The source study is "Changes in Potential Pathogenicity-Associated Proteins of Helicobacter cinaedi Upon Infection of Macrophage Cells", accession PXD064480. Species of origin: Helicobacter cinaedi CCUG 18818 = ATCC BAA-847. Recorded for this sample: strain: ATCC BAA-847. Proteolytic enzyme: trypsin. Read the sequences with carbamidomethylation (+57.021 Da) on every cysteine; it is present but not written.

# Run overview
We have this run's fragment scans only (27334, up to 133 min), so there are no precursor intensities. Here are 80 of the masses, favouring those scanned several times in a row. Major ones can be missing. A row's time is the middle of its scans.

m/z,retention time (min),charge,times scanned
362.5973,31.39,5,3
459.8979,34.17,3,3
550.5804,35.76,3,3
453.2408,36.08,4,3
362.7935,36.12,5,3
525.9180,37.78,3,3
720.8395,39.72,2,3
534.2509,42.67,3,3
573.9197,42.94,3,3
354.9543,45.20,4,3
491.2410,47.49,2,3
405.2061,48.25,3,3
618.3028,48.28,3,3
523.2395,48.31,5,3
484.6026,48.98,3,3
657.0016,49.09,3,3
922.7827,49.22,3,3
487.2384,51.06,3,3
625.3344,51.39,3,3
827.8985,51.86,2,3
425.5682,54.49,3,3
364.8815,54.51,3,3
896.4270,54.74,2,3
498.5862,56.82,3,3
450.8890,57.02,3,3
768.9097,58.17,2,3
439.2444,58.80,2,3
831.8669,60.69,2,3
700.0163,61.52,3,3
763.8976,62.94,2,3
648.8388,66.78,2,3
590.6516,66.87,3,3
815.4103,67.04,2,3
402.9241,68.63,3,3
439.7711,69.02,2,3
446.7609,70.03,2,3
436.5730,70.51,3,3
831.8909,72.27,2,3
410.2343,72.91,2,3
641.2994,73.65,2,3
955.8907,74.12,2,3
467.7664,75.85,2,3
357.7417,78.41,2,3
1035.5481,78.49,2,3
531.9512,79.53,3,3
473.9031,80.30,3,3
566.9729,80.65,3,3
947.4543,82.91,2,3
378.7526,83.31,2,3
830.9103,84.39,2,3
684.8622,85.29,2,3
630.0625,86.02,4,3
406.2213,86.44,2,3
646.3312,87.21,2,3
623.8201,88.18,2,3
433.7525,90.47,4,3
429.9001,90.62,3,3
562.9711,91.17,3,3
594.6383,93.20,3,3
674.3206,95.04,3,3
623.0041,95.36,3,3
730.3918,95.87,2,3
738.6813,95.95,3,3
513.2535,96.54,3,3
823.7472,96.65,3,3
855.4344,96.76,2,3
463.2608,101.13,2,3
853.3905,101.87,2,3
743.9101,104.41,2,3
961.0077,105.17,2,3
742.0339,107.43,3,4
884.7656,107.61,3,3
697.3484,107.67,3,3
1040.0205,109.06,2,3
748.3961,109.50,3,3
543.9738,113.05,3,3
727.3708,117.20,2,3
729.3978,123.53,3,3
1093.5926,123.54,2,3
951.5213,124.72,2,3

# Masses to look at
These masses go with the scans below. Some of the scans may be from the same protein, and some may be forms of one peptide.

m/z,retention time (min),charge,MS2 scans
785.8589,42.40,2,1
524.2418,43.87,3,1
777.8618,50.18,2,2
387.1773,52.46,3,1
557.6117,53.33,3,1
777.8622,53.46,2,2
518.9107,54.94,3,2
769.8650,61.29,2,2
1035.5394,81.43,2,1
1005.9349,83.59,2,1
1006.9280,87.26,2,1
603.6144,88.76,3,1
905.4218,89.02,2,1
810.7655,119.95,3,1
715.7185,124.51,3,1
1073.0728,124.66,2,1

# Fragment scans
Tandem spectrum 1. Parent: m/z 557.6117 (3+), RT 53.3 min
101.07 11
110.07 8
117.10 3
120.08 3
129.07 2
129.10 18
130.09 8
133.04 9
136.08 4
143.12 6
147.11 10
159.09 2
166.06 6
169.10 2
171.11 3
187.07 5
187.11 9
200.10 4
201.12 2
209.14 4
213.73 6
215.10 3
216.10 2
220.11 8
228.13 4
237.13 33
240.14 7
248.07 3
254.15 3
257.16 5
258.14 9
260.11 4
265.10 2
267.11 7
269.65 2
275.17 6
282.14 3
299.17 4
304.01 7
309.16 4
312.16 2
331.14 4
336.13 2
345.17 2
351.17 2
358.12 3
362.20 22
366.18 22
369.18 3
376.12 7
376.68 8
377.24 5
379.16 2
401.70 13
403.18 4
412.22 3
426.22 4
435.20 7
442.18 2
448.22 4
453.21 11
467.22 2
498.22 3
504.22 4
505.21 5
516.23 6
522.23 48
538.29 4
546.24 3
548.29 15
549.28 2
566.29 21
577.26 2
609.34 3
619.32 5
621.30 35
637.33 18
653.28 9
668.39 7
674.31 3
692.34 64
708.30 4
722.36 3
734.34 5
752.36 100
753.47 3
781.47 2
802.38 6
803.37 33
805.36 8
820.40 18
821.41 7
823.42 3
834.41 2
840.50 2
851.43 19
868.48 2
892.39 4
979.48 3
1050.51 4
Assignments: 147.11 = y(1)+; 823.42 = y(7)+; 412.22 = y(7)++; 258.14 = b(2)+; 734.34 = b(6)+; 453.21 = b(8)++; 129.10 = y(1)-H2O+; 130.09 = y(1)-NH3+; 240.14 = b(2)-H2O+; 143.12 = a(1)+; 101.07 = imm Q; 136.08 = imm Y
Possible peptides: {"K[+42.0106]SM[+15.9949]KSNNGYNQTLK": "very low", "[+42.0106]-KSM[+15.9949]KSNNGYNQTLK": "very low"}
Same sequence; the site is what is uncertain.

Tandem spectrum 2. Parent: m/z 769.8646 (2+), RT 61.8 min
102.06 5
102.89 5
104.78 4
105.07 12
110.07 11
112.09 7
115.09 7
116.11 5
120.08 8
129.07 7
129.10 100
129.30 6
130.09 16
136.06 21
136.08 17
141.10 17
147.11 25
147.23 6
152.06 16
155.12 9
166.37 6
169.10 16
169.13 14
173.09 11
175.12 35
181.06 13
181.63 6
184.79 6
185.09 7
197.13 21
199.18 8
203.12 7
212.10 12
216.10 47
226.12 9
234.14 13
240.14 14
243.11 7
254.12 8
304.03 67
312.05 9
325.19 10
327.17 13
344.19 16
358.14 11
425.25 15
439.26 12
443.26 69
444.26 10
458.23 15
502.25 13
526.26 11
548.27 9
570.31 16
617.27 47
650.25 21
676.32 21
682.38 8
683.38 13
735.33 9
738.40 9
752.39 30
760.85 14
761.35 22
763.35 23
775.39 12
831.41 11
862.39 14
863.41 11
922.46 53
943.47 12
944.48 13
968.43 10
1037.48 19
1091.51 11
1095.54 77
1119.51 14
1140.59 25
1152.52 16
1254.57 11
Assignments: 175.12 = y(1)+; 548.27 = y(5)+; 676.32 = y(7)+; 775.39 = y(8)+; 922.46 = y(9)+; 1037.48 = y(10)+; 1152.52 = y(11)+; 502.25 = b(4)+; 617.27 = b(5)+; 863.41 = b(7)+; 1119.51 = b(11)+; 203.12 = a(2)+; 760.85 = precursor-H2O++; 761.35 = precursor-NH3++; 112.09 = imm R-NH3; 120.08 = imm F
Possible peptides: {"VMRDDFVGAAGMNR": "very high"}

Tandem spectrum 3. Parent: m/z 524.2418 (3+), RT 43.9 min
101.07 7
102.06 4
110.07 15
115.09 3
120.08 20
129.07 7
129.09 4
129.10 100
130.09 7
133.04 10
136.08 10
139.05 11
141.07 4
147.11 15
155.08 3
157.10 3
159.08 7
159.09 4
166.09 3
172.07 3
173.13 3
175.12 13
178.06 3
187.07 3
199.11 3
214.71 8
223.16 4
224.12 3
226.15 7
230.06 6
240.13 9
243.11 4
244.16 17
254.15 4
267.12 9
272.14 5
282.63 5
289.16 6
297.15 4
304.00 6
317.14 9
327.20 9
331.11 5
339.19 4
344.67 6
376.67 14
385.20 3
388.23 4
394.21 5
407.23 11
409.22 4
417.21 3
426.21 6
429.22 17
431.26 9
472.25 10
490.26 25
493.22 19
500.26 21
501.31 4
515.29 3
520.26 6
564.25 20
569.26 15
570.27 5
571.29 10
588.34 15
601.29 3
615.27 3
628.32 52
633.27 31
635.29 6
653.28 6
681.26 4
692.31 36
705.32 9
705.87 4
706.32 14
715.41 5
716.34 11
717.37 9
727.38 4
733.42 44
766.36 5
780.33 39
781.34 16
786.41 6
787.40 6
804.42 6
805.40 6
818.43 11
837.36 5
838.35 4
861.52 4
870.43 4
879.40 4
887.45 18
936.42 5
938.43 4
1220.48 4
Assignments: 175.12 = y(1)+; 289.16 = y(2)+; 493.22 = y(4)+; 564.25 = y(5)+; 282.63 = y(5)++; 635.29 = y(6)+; 692.31 = y(7)+; 633.27 = b(5)+; 317.14 = b(5)++; 780.33 = b(6)+; 879.40 = b(7)+; 936.42 = b(8)+; 272.14 = y(2)-NH3+; 429.22 = y(4)-CH4SO+; 500.26 = y(5)-CH4SO+; 571.29 = y(6)-CH4SO+; 628.32 = y(7)-CH4SO+; 385.20 = b(3)-H2O+; 569.26 = b(5)-CH4SO+; 716.34 = b(6)-CH4SO+; 120.08 = imm F
Possible peptides: {"VM[+15.9949]RDDFVGAAGM[+15.9949]NR": "very high"}

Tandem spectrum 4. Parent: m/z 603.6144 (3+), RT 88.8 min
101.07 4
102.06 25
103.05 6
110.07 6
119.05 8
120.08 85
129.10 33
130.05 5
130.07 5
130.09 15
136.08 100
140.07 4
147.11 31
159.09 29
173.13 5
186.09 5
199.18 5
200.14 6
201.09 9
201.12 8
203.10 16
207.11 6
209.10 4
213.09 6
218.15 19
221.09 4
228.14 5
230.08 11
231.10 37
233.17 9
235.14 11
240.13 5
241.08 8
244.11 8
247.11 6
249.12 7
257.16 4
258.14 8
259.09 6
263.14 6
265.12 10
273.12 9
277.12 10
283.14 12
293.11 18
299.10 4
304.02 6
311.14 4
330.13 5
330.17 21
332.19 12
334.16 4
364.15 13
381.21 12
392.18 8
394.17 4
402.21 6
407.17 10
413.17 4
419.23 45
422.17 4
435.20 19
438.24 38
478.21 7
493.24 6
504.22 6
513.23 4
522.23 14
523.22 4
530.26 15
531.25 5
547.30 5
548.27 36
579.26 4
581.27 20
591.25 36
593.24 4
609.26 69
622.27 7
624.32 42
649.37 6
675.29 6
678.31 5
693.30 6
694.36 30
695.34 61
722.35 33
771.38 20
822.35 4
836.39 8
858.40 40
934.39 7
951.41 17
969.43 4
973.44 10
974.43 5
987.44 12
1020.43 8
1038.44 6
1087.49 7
Assignments: 147.11 = y(1)+; 218.15 = y(2)+; 381.21 = y(3)+; 438.24 = y(4)+; 624.32 = y(5)+; 771.38 = y(6)+; 973.44 = y(8)+; 1087.49 = y(9)+; 435.20 = b(3)+; 522.23 = b(4)+; 609.26 = b(5)+; 722.35 = b(6)+; 836.39 = b(7)+; 951.41 = b(8)+; 1038.44 = b(9)+; 129.10 = y(1)-H2O+; 130.09 = y(1)-NH3+; 200.14 = y(2)-H2O+; 201.12 = y(2)-NH3+; 504.22 = b(4)-H2O+; 591.25 = b(5)-H2O+; 934.39 = b(8)-NH3+; 1020.43 = b(9)-H2O+; 581.27 = a(5)+; 694.36 = a(6)+; 221.09 = int. GY; 228.14 = int. LN; 230.08 = int. ND; 244.11 = int. WG; 334.16 = int. FW; 407.17 = int. WGY; 478.21 = int. SFWG; 120.08 = imm F; 136.08 = imm Y; 159.09 = imm W
Possible peptides: {"RYDSSLNDSFWGYAK": "very high"}

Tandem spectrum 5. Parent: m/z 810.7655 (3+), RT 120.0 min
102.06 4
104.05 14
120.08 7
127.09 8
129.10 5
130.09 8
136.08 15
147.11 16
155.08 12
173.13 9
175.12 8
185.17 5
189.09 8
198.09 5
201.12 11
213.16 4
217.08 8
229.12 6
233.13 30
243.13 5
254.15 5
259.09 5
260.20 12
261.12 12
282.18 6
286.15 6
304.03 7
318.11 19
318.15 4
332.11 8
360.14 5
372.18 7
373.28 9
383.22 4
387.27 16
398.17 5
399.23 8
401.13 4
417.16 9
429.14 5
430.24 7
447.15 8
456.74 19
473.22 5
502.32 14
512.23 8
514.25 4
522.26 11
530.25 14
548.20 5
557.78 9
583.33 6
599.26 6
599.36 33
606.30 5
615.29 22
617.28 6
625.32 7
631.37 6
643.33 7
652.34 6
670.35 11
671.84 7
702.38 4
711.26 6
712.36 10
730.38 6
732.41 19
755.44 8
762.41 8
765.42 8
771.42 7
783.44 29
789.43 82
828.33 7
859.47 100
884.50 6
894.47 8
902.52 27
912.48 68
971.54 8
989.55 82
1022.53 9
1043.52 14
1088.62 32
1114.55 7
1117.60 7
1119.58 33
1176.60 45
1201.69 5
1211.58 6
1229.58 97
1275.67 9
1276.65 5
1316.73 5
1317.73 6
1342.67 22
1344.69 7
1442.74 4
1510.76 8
Assignments: 147.11 = y(1)+; 260.20 = y(2)+; 373.28 = y(3)+; 502.32 = y(4)+; 631.37 = y(5)+; 732.41 = y(6)+; 789.43 = y(7)+; 902.52 = y(8)+; 989.55 = y(9)+; 1088.62 = y(10)+; 1316.73 = y(12)+; 286.15 = b(2)+; 399.23 = b(3)+; 583.33 = b(5)+; 670.35 = b(6)+; 783.44 = b(7)+; 912.48 = b(8)+; 456.74 = b(8)++; 1043.52 = b(9)+; 522.26 = b(9)++; 1114.55 = b(10)+; 557.78 = b(10)++; 1229.58 = b(11)+; 615.29 = b(11)++; 1342.67 = b(12)+; 671.84 = b(12)++; 129.10 = y(1)-H2O+; 130.09 = y(1)-NH3+; 771.42 = y(7)-H2O+; 971.54 = y(9)-H2O+; 652.34 = b(6)-H2O+; 765.42 = b(7)-H2O+; 383.22 = b(7)-H2O++; 894.47 = b(8)-H2O+; 1211.58 = b(11)-H2O+; 1510.76 = b(14)-H2O+; 102.06 = a(1)+; 755.44 = a(7)+; 173.13 = int. SI-CO; 185.17 = int. LV-CO; 201.12 = int. SI; 213.16 = int. LV; 229.12 = int. DL; 243.13 = int. IE; 259.09 = int. EE; 318.11 = int. MAD; 360.14 = int. TEE; 372.18 = int. EEL; 417.16 = int. GTEE; 447.15 = int. EMAD; 473.22 = int. TEEL; 514.25 = int. PSSIE; 104.05 = imm M; 1317.73 = y(12)+ M+1
Possible peptides: {"ERLPSSIEMADLVSIGTEELIK": "very high"}
Apparently also in the isolation window: SEDSFYVLGSAVGPYPYPDLVR, charge 3, m/z 811.07; its peaks: 175.12 = y(1)+; 217.08 = b(2)+; 332.11 = b(3)+; 387.27 = y(3)+; 599.36 = y(5)+; 762.41 = y(6)+; 859.47 = y(7)+; 1022.53 = y(8)+; 1119.58 = y(9)+; 1176.60 = y(10)+; 1275.67 = y(11)+

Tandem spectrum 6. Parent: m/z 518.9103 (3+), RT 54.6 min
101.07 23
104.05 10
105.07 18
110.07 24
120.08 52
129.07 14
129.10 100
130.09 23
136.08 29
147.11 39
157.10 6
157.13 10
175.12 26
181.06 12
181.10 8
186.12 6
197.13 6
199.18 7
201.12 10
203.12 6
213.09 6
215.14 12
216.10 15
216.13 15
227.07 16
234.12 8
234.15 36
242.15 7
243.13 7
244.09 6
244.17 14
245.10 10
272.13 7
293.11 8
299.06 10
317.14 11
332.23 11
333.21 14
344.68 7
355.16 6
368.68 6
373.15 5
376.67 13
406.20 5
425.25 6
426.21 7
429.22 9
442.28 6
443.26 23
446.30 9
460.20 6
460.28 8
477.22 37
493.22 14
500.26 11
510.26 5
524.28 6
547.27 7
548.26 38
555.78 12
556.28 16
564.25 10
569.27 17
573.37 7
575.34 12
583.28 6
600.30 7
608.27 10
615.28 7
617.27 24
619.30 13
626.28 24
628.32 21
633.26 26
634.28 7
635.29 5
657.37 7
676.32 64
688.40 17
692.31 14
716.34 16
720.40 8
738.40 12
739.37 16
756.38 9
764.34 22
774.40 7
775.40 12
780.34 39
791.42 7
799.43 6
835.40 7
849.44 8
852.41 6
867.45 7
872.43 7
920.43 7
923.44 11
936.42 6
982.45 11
Relative to scan 3, this peptide measures about 15.99 Da lighter. The peaks in common include scan 3's b(5)+, b(5)++, b(6)+, b(8)+ and y(1)+. Moved by the same mass: scan 3's y(4)+ to 477.22, y(5)+ to 548.26, y(6)+ to 619.30, y(7)+ to 676.32.
Assignments: 175.12 = y(1)+; 477.22 = y(4)+; 548.26 = y(5)+; 619.30 = y(6)+; 676.32 = y(7)+; 633.26 = b(5)+; 317.14 = b(5)++; 780.34 = b(6)+; 936.42 = b(8)+; 272.13 = y(2)-NH3+; 460.20 = y(4)-NH3+; 569.27 = b(5)-CH4SO+; 716.34 = b(6)-CH4SO+; 872.43 = b(8)-CH4SO+; 104.05 = imm M; 120.08 = imm F
Possible peptides: {"VM[+15.9949]RDDFVGAAGMNR": "very high"}
Apparently also in the isolation window: SQKVPM[+15.9949]QYEIVSK, charge 3, m/z 518.27; its peaks: 147.11 = y(1)+; 216.10 = b(2)+; 234.15 = y(2)+; 333.21 = y(3)+; 443.26 = b(4)+; 446.30 = y(4)+; 738.40 = y(6)+

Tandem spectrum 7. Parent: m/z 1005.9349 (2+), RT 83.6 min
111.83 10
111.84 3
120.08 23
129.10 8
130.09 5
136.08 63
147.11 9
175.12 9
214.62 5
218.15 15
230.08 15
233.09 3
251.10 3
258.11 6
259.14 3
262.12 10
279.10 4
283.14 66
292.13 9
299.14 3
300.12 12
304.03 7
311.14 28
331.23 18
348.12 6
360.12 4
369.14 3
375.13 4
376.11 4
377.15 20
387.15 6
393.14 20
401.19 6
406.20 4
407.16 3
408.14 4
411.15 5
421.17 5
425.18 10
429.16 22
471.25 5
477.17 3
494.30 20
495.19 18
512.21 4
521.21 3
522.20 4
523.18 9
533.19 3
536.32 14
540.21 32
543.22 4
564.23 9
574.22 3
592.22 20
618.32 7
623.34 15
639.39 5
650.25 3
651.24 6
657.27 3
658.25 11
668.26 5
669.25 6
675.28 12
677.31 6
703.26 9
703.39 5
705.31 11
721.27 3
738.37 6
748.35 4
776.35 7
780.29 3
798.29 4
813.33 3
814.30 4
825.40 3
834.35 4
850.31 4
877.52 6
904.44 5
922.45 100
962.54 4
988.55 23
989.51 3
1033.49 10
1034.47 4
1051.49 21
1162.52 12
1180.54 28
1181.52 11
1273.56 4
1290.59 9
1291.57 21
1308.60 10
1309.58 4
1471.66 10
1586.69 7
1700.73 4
Assignments: 147.11 = y(1)+; 218.15 = y(2)+; 331.23 = y(3)+; 494.30 = y(4)+; 623.34 = y(5)+; 738.37 = y(6)+; 825.40 = y(7)+; 922.45 = y(8)+; 1051.49 = y(9)+; 1180.54 = y(10)+; 1308.60 = y(11)+; 1471.66 = y(12)+; 1586.69 = y(13)+; 1700.73 = y(14)+; 311.14 = b(2)+; 425.18 = b(3)+; 540.21 = b(4)+; 703.26 = b(5)+; 129.10 = y(1)-H2O+; 130.09 = y(1)-NH3+; 904.44 = y(8)-H2O+; 1033.49 = y(9)-H2O+; 1034.47 = y(9)-NH3+; 1162.52 = y(10)-H2O+; 1290.59 = y(11)-H2O+; 1291.57 = y(11)-NH3+; 522.20 = b(4)-H2O+; 523.18 = b(4)-NH3+; 813.33 = b(6)-H2O+; 814.30 = b(6)-NH3+; 283.14 = a(2)+; 512.21 = a(4)+; 675.28 = a(5)+; 230.08 = int. ND; 251.10 = int. DY-CO; 258.11 = int. QE; 262.12 = int. FN; 279.10 = int. DY; 292.13 = int. YQ; 300.12 = int. PSD; 369.14 = int. QEE-H2O; 377.15 = int. FND; 387.15 = int. QEE; 393.14 = int. NDY; 406.20 = int. EYL; 407.16 = int. DYQ; 408.14 = int. DEY; 421.17 = int. YQE; 429.16 = int. EPSD; 592.22 = int. PSDEY; 705.31 = int. PSDEYL; 120.08 = imm F; 136.08 = imm Y
Possible peptides: {"YFNDYQEEPSDEYLAK": "very high"}

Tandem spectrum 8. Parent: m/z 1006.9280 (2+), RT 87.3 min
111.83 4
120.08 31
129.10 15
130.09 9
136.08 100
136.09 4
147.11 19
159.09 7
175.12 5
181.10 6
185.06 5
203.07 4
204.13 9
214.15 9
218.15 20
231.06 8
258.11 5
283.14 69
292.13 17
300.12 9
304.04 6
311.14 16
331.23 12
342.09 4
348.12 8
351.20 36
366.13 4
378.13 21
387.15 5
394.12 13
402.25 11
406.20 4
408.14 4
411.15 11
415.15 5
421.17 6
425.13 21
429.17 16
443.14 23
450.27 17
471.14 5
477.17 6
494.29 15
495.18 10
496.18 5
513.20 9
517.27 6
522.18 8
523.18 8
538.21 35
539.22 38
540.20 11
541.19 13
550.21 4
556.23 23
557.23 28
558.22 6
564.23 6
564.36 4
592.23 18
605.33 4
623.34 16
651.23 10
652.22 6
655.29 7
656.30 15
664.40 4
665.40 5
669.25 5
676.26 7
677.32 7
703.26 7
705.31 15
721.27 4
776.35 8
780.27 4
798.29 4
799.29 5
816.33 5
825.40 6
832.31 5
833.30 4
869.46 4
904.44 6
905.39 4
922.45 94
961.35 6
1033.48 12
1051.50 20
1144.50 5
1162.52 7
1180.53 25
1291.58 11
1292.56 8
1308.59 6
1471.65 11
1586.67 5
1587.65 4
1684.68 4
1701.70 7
Assignments: 147.11 = y(1)+; 218.15 = y(2)+; 331.23 = y(3)+; 494.29 = y(4)+; 623.34 = y(5)+; 825.40 = y(7)+; 922.45 = y(8)+; 1051.50 = y(9)+; 1180.53 = y(10)+; 1308.59 = y(11)+; 1471.65 = y(12)+; 1586.67 = y(13)+; 1701.70 = y(14)+; 311.14 = b(2)+; 541.19 = b(4)+; 832.31 = b(6)+; 961.35 = b(7)+; 129.10 = y(1)-H2O+; 130.09 = y(1)-NH3+; 605.33 = y(5)-H2O+; 904.44 = y(8)-H2O+; 1033.48 = y(9)-H2O+; 1162.52 = y(10)-H2O+; 1291.58 = y(11)-NH3+; 1684.68 = y(14)-NH3+; 523.18 = b(4)-H2O+; 283.14 = a(2)+; 513.20 = a(4)+; 185.06 = int. SD-H2O; 203.07 = int. SD; 231.06 = int. N[+0.9840]D; 258.11 = int. QE; 292.13 = int. YQ; 300.12 = int. PSD; 378.13 = int. FN[+0.9840]D; 387.15 = int. QEE; 394.12 = int. N[+0.9840]DY; 406.20 = int. EYL; 408.14 = int. DEY; 421.17 = int. YQE; 522.18 = int. N[+0.9840]DYQ; 592.23 = int. PSDEY; 705.31 = int. PSDEYL; 120.08 = imm F; 136.08 = imm Y
Possible peptides: {"YFN[+0.9840]DYQEEPSDEYLAK via the M+1 peak": "high"}

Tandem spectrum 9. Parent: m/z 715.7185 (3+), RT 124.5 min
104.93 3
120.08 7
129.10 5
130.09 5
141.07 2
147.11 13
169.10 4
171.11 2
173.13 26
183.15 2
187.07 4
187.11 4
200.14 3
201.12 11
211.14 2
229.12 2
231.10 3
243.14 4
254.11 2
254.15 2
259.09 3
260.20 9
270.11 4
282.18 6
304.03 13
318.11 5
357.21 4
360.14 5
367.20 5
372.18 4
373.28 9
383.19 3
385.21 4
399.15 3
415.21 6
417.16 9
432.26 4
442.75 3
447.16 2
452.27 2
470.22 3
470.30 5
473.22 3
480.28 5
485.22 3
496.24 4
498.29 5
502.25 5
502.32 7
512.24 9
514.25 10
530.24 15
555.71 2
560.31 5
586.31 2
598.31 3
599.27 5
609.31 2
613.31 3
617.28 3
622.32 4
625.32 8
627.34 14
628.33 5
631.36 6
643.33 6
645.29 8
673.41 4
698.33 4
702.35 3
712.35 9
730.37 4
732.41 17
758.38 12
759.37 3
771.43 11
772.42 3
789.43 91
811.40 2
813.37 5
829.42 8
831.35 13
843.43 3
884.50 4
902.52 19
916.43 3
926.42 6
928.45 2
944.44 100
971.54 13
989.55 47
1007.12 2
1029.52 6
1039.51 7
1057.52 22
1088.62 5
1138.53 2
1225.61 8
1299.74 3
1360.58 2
Relative to scan 5, the neutral mass is about 285.14 Da lighter. Shared peaks include that scan's y(3)+, y(4)+, y(5)+, y(6)+, y(7)+, y(8)+, y(9)+ and y(10)+. Moved by the same mass: scan 5's b(6)+ to 385.21 (b(4)+ here), b(7)+ to 498.29 (b(5)+ here), b(8)+ to 627.34 (b(6)+ here), b(9)+ to 758.38 (b(7)+ here), b(10)+ to 829.42 (b(8)+ here).
Assignments: 147.11 = y(1)+; 260.20 = y(2)+; 373.28 = y(3)+; 502.32 = y(4)+; 631.36 = y(5)+; 732.41 = y(6)+; 789.43 = y(7)+; 902.52 = y(8)+; 989.55 = y(9)+; 1088.62 = y(10)+; 211.14 = b(2)+; 385.21 = b(4)+; 498.29 = b(5)+; 627.34 = b(6)+; 758.38 = b(7)+; 829.42 = b(8)+; 944.44 = b(9)+; 1057.52 = b(10)+; 129.10 = y(1)-H2O+; 130.09 = y(1)-NH3+; 771.43 = y(7)-H2O+; 884.50 = y(8)-H2O+; 442.75 = y(8)-H2O++; 971.54 = y(9)-H2O+; 367.20 = b(4)-H2O+; 480.28 = b(5)-H2O+; 811.40 = b(8)-H2O+; 926.42 = b(9)-H2O+; 1039.51 = b(10)-H2O+; 1225.61 = b(12)-H2O+; 183.15 = a(2)+; 357.21 = a(4)+; 470.30 = a(5)+; 1029.52 = a(10)+; 169.10 = int. VS-H2O; 171.11 = int. IG; 173.13 = int. SI-CO; 187.07 = int. AD; 187.11 = int. VS; 201.12 = int. SI; 229.12 = int. DL; 231.10 = int. TE; 243.14 = int. IE; 259.09 = int. EE; 318.11 = int. MAD; 360.14 = int. TEE; 372.18 = int. EEL; 417.16 = int. GTEE; 447.16 = int. EMAD; 473.22 = int. TEEL; 514.25 = int. PSSIE; 645.29 = int. PSSIEM
Possible peptides: {"LPSSIEMADLVSIGTEELIK": "very high"}

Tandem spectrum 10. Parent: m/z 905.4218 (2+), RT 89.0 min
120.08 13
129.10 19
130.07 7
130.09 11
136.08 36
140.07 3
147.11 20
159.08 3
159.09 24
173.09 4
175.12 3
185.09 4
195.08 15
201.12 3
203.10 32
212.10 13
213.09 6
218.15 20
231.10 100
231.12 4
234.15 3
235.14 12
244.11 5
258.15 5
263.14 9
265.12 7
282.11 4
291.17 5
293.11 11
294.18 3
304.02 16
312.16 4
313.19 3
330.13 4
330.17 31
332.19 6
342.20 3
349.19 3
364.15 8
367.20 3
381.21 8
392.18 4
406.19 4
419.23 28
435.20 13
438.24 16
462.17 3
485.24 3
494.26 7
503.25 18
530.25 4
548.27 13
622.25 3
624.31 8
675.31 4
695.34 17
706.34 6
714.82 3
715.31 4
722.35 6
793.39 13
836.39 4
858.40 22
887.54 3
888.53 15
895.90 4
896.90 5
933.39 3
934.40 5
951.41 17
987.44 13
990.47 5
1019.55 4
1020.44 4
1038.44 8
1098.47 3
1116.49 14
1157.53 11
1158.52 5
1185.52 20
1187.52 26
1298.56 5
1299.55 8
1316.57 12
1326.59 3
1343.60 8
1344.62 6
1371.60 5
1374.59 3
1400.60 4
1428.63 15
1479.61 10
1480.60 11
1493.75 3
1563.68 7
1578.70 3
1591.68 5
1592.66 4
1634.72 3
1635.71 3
Assignments: 147.11 = y(1)+; 218.15 = y(2)+; 381.21 = y(3)+; 438.24 = y(4)+; 624.31 = y(5)+; 435.20 = b(3)+; 722.35 = b(6)+; 836.39 = b(7)+; 951.41 = b(8)+; 1038.44 = b(9)+; 1185.52 = b(10)+; 1371.60 = b(11)+; 1428.63 = b(12)+; 714.82 = b(12)++; 1591.68 = b(13)+; 129.10 = y(1)-H2O+; 130.09 = y(1)-NH3+; 201.12 = y(2)-NH3+; 1634.72 = y(14)-H2O+; 1635.71 = y(14)-NH3+; 934.40 = b(8)-NH3+; 1020.44 = b(9)-H2O+; 1157.53 = a(10)+; 1343.60 = a(11)+; 1563.68 = a(13)+; 895.90 = precursor-H2O++; 120.08 = imm F; 136.08 = imm Y; 159.09 = imm W
Possible peptides: {"RYDSSLNDSFWGYAK via the M+1 peak": "very high"}

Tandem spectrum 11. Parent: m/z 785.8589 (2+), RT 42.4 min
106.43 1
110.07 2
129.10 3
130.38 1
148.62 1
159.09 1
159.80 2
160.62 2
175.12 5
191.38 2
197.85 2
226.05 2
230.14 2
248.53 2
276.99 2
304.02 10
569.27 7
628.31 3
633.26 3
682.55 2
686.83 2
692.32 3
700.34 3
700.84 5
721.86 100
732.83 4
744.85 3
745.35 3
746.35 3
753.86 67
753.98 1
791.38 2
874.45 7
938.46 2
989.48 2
The same neutral mass as scan 3, in a different charge state. Shared peaks include scan 3's b(5)+, y(1)+ and y(7)+.
Assignments: 175.12 = y(1)+; 692.32 = y(7)+; 791.38 = y(8)+; 938.46 = y(9)+; 633.26 = b(5)+; 628.31 = y(7)-CH4SO+; 874.45 = y(9)-CH4SO+; 989.48 = y(10)-CH4SO+; 569.27 = b(5)-CH4SO+; 753.86 = precursor-CH4SO++
Possible peptides: {"VM[+15.9949]RDDFVGAAGM[+15.9949]NR": "high"}

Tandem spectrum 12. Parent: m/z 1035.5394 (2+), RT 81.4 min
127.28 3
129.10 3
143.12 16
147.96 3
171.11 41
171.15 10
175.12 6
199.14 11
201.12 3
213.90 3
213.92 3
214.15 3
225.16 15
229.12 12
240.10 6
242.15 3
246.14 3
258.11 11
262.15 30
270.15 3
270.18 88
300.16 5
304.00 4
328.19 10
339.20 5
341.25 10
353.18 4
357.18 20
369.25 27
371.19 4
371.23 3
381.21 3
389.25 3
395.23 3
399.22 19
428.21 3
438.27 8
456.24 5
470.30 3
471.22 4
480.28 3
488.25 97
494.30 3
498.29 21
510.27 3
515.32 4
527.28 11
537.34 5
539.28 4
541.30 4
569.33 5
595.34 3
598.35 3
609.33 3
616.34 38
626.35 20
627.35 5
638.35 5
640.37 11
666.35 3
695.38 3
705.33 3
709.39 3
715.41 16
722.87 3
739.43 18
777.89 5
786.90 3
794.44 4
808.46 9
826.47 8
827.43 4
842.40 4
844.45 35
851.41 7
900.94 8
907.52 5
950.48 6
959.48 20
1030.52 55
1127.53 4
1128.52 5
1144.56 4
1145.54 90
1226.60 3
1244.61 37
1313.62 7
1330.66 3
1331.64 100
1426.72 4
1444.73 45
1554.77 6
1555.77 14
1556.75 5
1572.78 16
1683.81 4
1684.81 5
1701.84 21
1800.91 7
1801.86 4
Assignments: none made
Possible peptides: none found

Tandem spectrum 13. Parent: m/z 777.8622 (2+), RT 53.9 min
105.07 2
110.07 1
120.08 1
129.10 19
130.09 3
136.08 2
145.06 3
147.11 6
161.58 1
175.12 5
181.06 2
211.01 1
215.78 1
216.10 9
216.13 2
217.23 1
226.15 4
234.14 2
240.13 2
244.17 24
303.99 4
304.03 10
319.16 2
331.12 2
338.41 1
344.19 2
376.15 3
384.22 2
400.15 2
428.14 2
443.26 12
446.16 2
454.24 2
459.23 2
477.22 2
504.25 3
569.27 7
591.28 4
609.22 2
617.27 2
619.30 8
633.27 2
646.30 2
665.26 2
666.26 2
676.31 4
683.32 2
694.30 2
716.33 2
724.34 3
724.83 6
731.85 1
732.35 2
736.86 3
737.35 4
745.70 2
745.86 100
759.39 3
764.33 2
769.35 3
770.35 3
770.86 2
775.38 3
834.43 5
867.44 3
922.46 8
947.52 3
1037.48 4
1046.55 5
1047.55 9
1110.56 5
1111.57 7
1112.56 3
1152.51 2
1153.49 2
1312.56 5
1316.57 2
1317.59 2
Same neutral mass as scan 6, in a different charge state. Recurring here: scan 6's b(5)+, y(1)+, y(4)+, y(6)+ and y(7)+.
Assignments: 175.12 = y(1)+; 477.22 = y(4)+; 619.30 = y(6)+; 676.31 = y(7)+; 775.38 = y(8)+; 922.46 = y(9)+; 1037.48 = y(10)+; 1152.51 = y(11)+; 633.27 = b(5)+; 646.30 = y(12)-NH3++; 454.24 = b(4)-CH4SO+; 569.27 = b(5)-CH4SO+; 716.33 = b(6)-CH4SO+; 745.86 = precursor-CH4SO++; 769.35 = precursor-NH3++; 120.08 = imm F
Possible peptides: {"VM[+15.9949]RDDFVGAAGMNR": "high"}
Apparently also in the isolation window: SGADDYISKPYDPK, charge 2, m/z 778.37; its peaks: 145.06 = b(2)+; 147.11 = y(1)+; 216.10 = b(3)+; 244.17 = y(2)+; 331.12 = b(4)+; 609.22 = b(6)+; 834.43 = y(7)+; 947.52 = y(8)+; 1312.56 = b(12)+

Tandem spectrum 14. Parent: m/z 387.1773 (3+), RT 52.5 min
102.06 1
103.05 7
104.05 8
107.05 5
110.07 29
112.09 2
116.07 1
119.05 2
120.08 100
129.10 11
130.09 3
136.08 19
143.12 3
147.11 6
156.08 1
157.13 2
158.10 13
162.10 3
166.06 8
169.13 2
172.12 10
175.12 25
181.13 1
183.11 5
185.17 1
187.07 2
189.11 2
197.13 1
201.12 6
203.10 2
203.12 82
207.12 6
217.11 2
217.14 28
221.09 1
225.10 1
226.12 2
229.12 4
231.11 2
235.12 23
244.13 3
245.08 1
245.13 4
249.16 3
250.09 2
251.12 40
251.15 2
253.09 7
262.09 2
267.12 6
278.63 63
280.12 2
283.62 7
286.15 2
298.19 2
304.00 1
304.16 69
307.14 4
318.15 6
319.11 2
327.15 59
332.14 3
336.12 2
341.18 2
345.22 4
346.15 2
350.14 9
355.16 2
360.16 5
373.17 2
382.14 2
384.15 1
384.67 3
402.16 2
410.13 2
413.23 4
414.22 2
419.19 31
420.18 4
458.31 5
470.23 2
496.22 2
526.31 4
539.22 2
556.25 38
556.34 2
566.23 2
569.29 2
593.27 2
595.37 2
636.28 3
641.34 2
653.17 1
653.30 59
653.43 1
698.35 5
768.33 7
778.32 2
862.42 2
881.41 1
Assignments: 175.12 = y(1)+; 304.16 = y(2)+; 419.19 = y(3)+; 556.25 = y(4)+; 278.63 = y(4)++; 653.30 = y(5)+; 327.15 = y(5)++; 768.33 = y(6)+; 384.67 = y(6)++; 881.41 = y(7)+; 286.15 = y(2)-H2O+; 402.16 = y(3)-NH3+; 539.22 = y(4)-NH3+; 636.28 = y(5)-NH3+; 318.15 = y(5)-H2O++; 251.12 = a(2)+; 201.12 = int. ID-CO; 207.12 = int. PH-CO; 217.14 = int. MI-CO; 225.10 = int. HD-CO; 229.12 = int. ID; 235.12 = int. PH; 245.13 = int. MI; 253.09 = int. HD; 350.14 = int. DPH; 360.16 = int. MID; 382.14 = int. HDE; 102.06 = imm E; 104.05 = imm M; 110.07 = imm H; 112.09 = imm R-NH3; 120.08 = imm F
Possible peptides: {"FMIDPHDER": "very high"}

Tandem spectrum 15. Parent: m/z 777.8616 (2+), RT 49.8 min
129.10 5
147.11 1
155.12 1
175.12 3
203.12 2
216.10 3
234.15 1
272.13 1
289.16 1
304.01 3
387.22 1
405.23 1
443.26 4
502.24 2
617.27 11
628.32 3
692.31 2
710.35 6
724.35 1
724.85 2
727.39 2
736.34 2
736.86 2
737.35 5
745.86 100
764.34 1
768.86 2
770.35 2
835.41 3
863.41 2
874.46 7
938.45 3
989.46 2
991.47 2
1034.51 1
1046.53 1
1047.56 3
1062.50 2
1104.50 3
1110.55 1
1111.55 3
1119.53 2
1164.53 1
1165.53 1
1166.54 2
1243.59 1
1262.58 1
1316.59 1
Against scan 11, the neutral mass is about 15.99 Da lighter. The peaks in common include that scan's y(1)+, y(7)+ and y(9)+. Shifted by that mass: that scan's b(5)+ to 617.27.
Assignments: 175.12 = y(1)+; 289.16 = y(2)+; 692.31 = y(7)+; 938.45 = y(9)+; 387.22 = b(3)+; 502.24 = b(4)+; 617.27 = b(5)+; 764.34 = b(6)+; 863.41 = b(7)+; 991.47 = b(9)+; 1062.50 = b(10)+; 1119.53 = b(11)+; 272.13 = y(2)-NH3+; 628.32 = y(7)-CH4SO+; 727.39 = y(8)-CH4SO+; 874.46 = y(9)-CH4SO+; 203.12 = a(2)+; 1034.51 = a(10)+; 745.86 = precursor-CH4SO++; 768.86 = precursor-H2O++
Possible peptides: {"VMRDDFVGAAGM[+15.9949]NR": "very high"}

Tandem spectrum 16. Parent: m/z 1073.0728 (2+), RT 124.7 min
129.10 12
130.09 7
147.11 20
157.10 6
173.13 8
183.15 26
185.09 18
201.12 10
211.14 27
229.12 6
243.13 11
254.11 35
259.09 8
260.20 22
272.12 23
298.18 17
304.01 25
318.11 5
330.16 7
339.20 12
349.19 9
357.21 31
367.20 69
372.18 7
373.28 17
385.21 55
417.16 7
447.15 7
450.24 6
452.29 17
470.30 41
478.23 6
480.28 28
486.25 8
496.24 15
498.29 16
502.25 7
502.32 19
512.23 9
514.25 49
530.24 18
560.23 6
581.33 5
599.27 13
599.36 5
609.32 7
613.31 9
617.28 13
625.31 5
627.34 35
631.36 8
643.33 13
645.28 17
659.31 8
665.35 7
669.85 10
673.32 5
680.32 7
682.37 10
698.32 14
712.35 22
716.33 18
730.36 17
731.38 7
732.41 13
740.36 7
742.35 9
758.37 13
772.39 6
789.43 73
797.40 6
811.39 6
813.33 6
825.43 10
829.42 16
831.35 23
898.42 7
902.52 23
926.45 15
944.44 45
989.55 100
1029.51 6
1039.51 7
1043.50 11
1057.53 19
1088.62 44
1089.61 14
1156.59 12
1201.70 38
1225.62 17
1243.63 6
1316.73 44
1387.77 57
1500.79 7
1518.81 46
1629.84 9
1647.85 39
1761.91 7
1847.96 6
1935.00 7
Same neutral mass as scan 9, at another charge and at about the same time. The peaks in common include that scan's y(3)+, y(4)+, y(5)+, y(6)+, y(7)+, y(8)+, y(9)+ and y(10)+.
Assignments: 147.11 = y(1)+; 260.20 = y(2)+; 373.28 = y(3)+; 502.32 = y(4)+; 631.36 = y(5)+; 732.41 = y(6)+; 789.43 = y(7)+; 902.52 = y(8)+; 989.55 = y(9)+; 1088.62 = y(10)+; 1201.70 = y(11)+; 1316.73 = y(12)+; 1387.77 = y(13)+; 1518.81 = y(14)+; 1647.85 = y(15)+; 1847.96 = y(17)+; 1935.00 = y(18)+; 211.14 = b(2)+; 298.18 = b(3)+; 385.21 = b(4)+; 498.29 = b(5)+; 627.34 = b(6)+; 758.37 = b(7)+; 829.42 = b(8)+; 944.44 = b(9)+; 1057.53 = b(10)+; 1156.59 = b(11)+; 1243.63 = b(12)+; 129.10 = y(1)-H2O+; 130.09 = y(1)-NH3+; 1500.79 = y(14)-H2O+; 1629.84 = y(15)-H2O+; 367.20 = b(4)-H2O+; 480.28 = b(5)-H2O+; 609.32 = b(6)-H2O+; 740.36 = b(7)-H2O+; 811.39 = b(8)-H2O+; 1039.51 = b(10)-H2O+; 1225.62 = b(12)-H2O+; 183.15 = a(2)+; 357.21 = a(4)+; 470.30 = a(5)+; 157.10 = int. PS-CO; 173.13 = int. SI-CO; 185.09 = int. PS; 201.12 = int. SI; 229.12 = int. DL; 243.13 = int. IE; 254.11 = int. PSS-H2O; 259.09 = int. EE; 272.12 = int. PSS; 318.11 = int. MAD; 330.16 = int. SIE; 372.18 = int. EEL; 417.16 = int. GTEE; 447.15 = int. EMAD; 514.25 = int. PSSIE
Possible peptides: {"LPSSIEMADLVSIGTEELIK": "very high"}

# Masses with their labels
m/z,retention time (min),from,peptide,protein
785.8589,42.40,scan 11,VM[+15.9949]RDDFVGAAGM[+15.9949]NR,frdB
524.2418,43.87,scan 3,VM[+15.9949]RDDFVGAAGM[+15.9949]NR,frdB
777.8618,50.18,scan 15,VMRDDFVGAAGM[+15.9949]NR,frdB
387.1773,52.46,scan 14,FMIDPHDER,frdB
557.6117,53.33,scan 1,K[+42.0106]SM[+15.9949]KSNNGYNQTLK (only a guess),"fliA, if the peptide is right"
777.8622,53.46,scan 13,VM[+15.9949]RDDFVGAAGMNR,frdB
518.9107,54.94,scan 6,VM[+15.9949]RDDFVGAAGMNR,frdB
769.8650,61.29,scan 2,VMRDDFVGAAGMNR,frdB
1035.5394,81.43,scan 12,no label,-
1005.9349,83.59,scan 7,YFNDYQEEPSDEYLAK,fliA
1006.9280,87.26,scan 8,YFN[+0.9840]DYQEEPSDEYLAK via the M+1 peak,fliA
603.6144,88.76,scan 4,RYDSSLNDSFWGYAK,fliA
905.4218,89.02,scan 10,RYDSSLNDSFWGYAK via the M+1 peak,fliA
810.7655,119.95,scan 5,ERLPSSIEMADLVSIGTEELIK,fliA
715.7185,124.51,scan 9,LPSSIEMADLVSIGTEELIK,fliA
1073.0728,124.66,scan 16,LPSSIEMADLVSIGTEELIK,fliA

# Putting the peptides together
- Scans 2, 3, 6, 11, 13, 14 and 15: 2 peptides of Fumarate reductase iron-sulfur subunit (frdB, A0AAI8MPD6). These scans cover residues 171-184 and 188-196 of its 247 residues.
- Scans 4, 5, 7, 8, 9, 10 and 16: 4 peptides of Flagellar biosynthesis sigma factor (fliA, A0AAI8ML94). These scans cover residues 38-59, 63-77 and 112-127 of its 235 residues. Scan 1 may belong here too.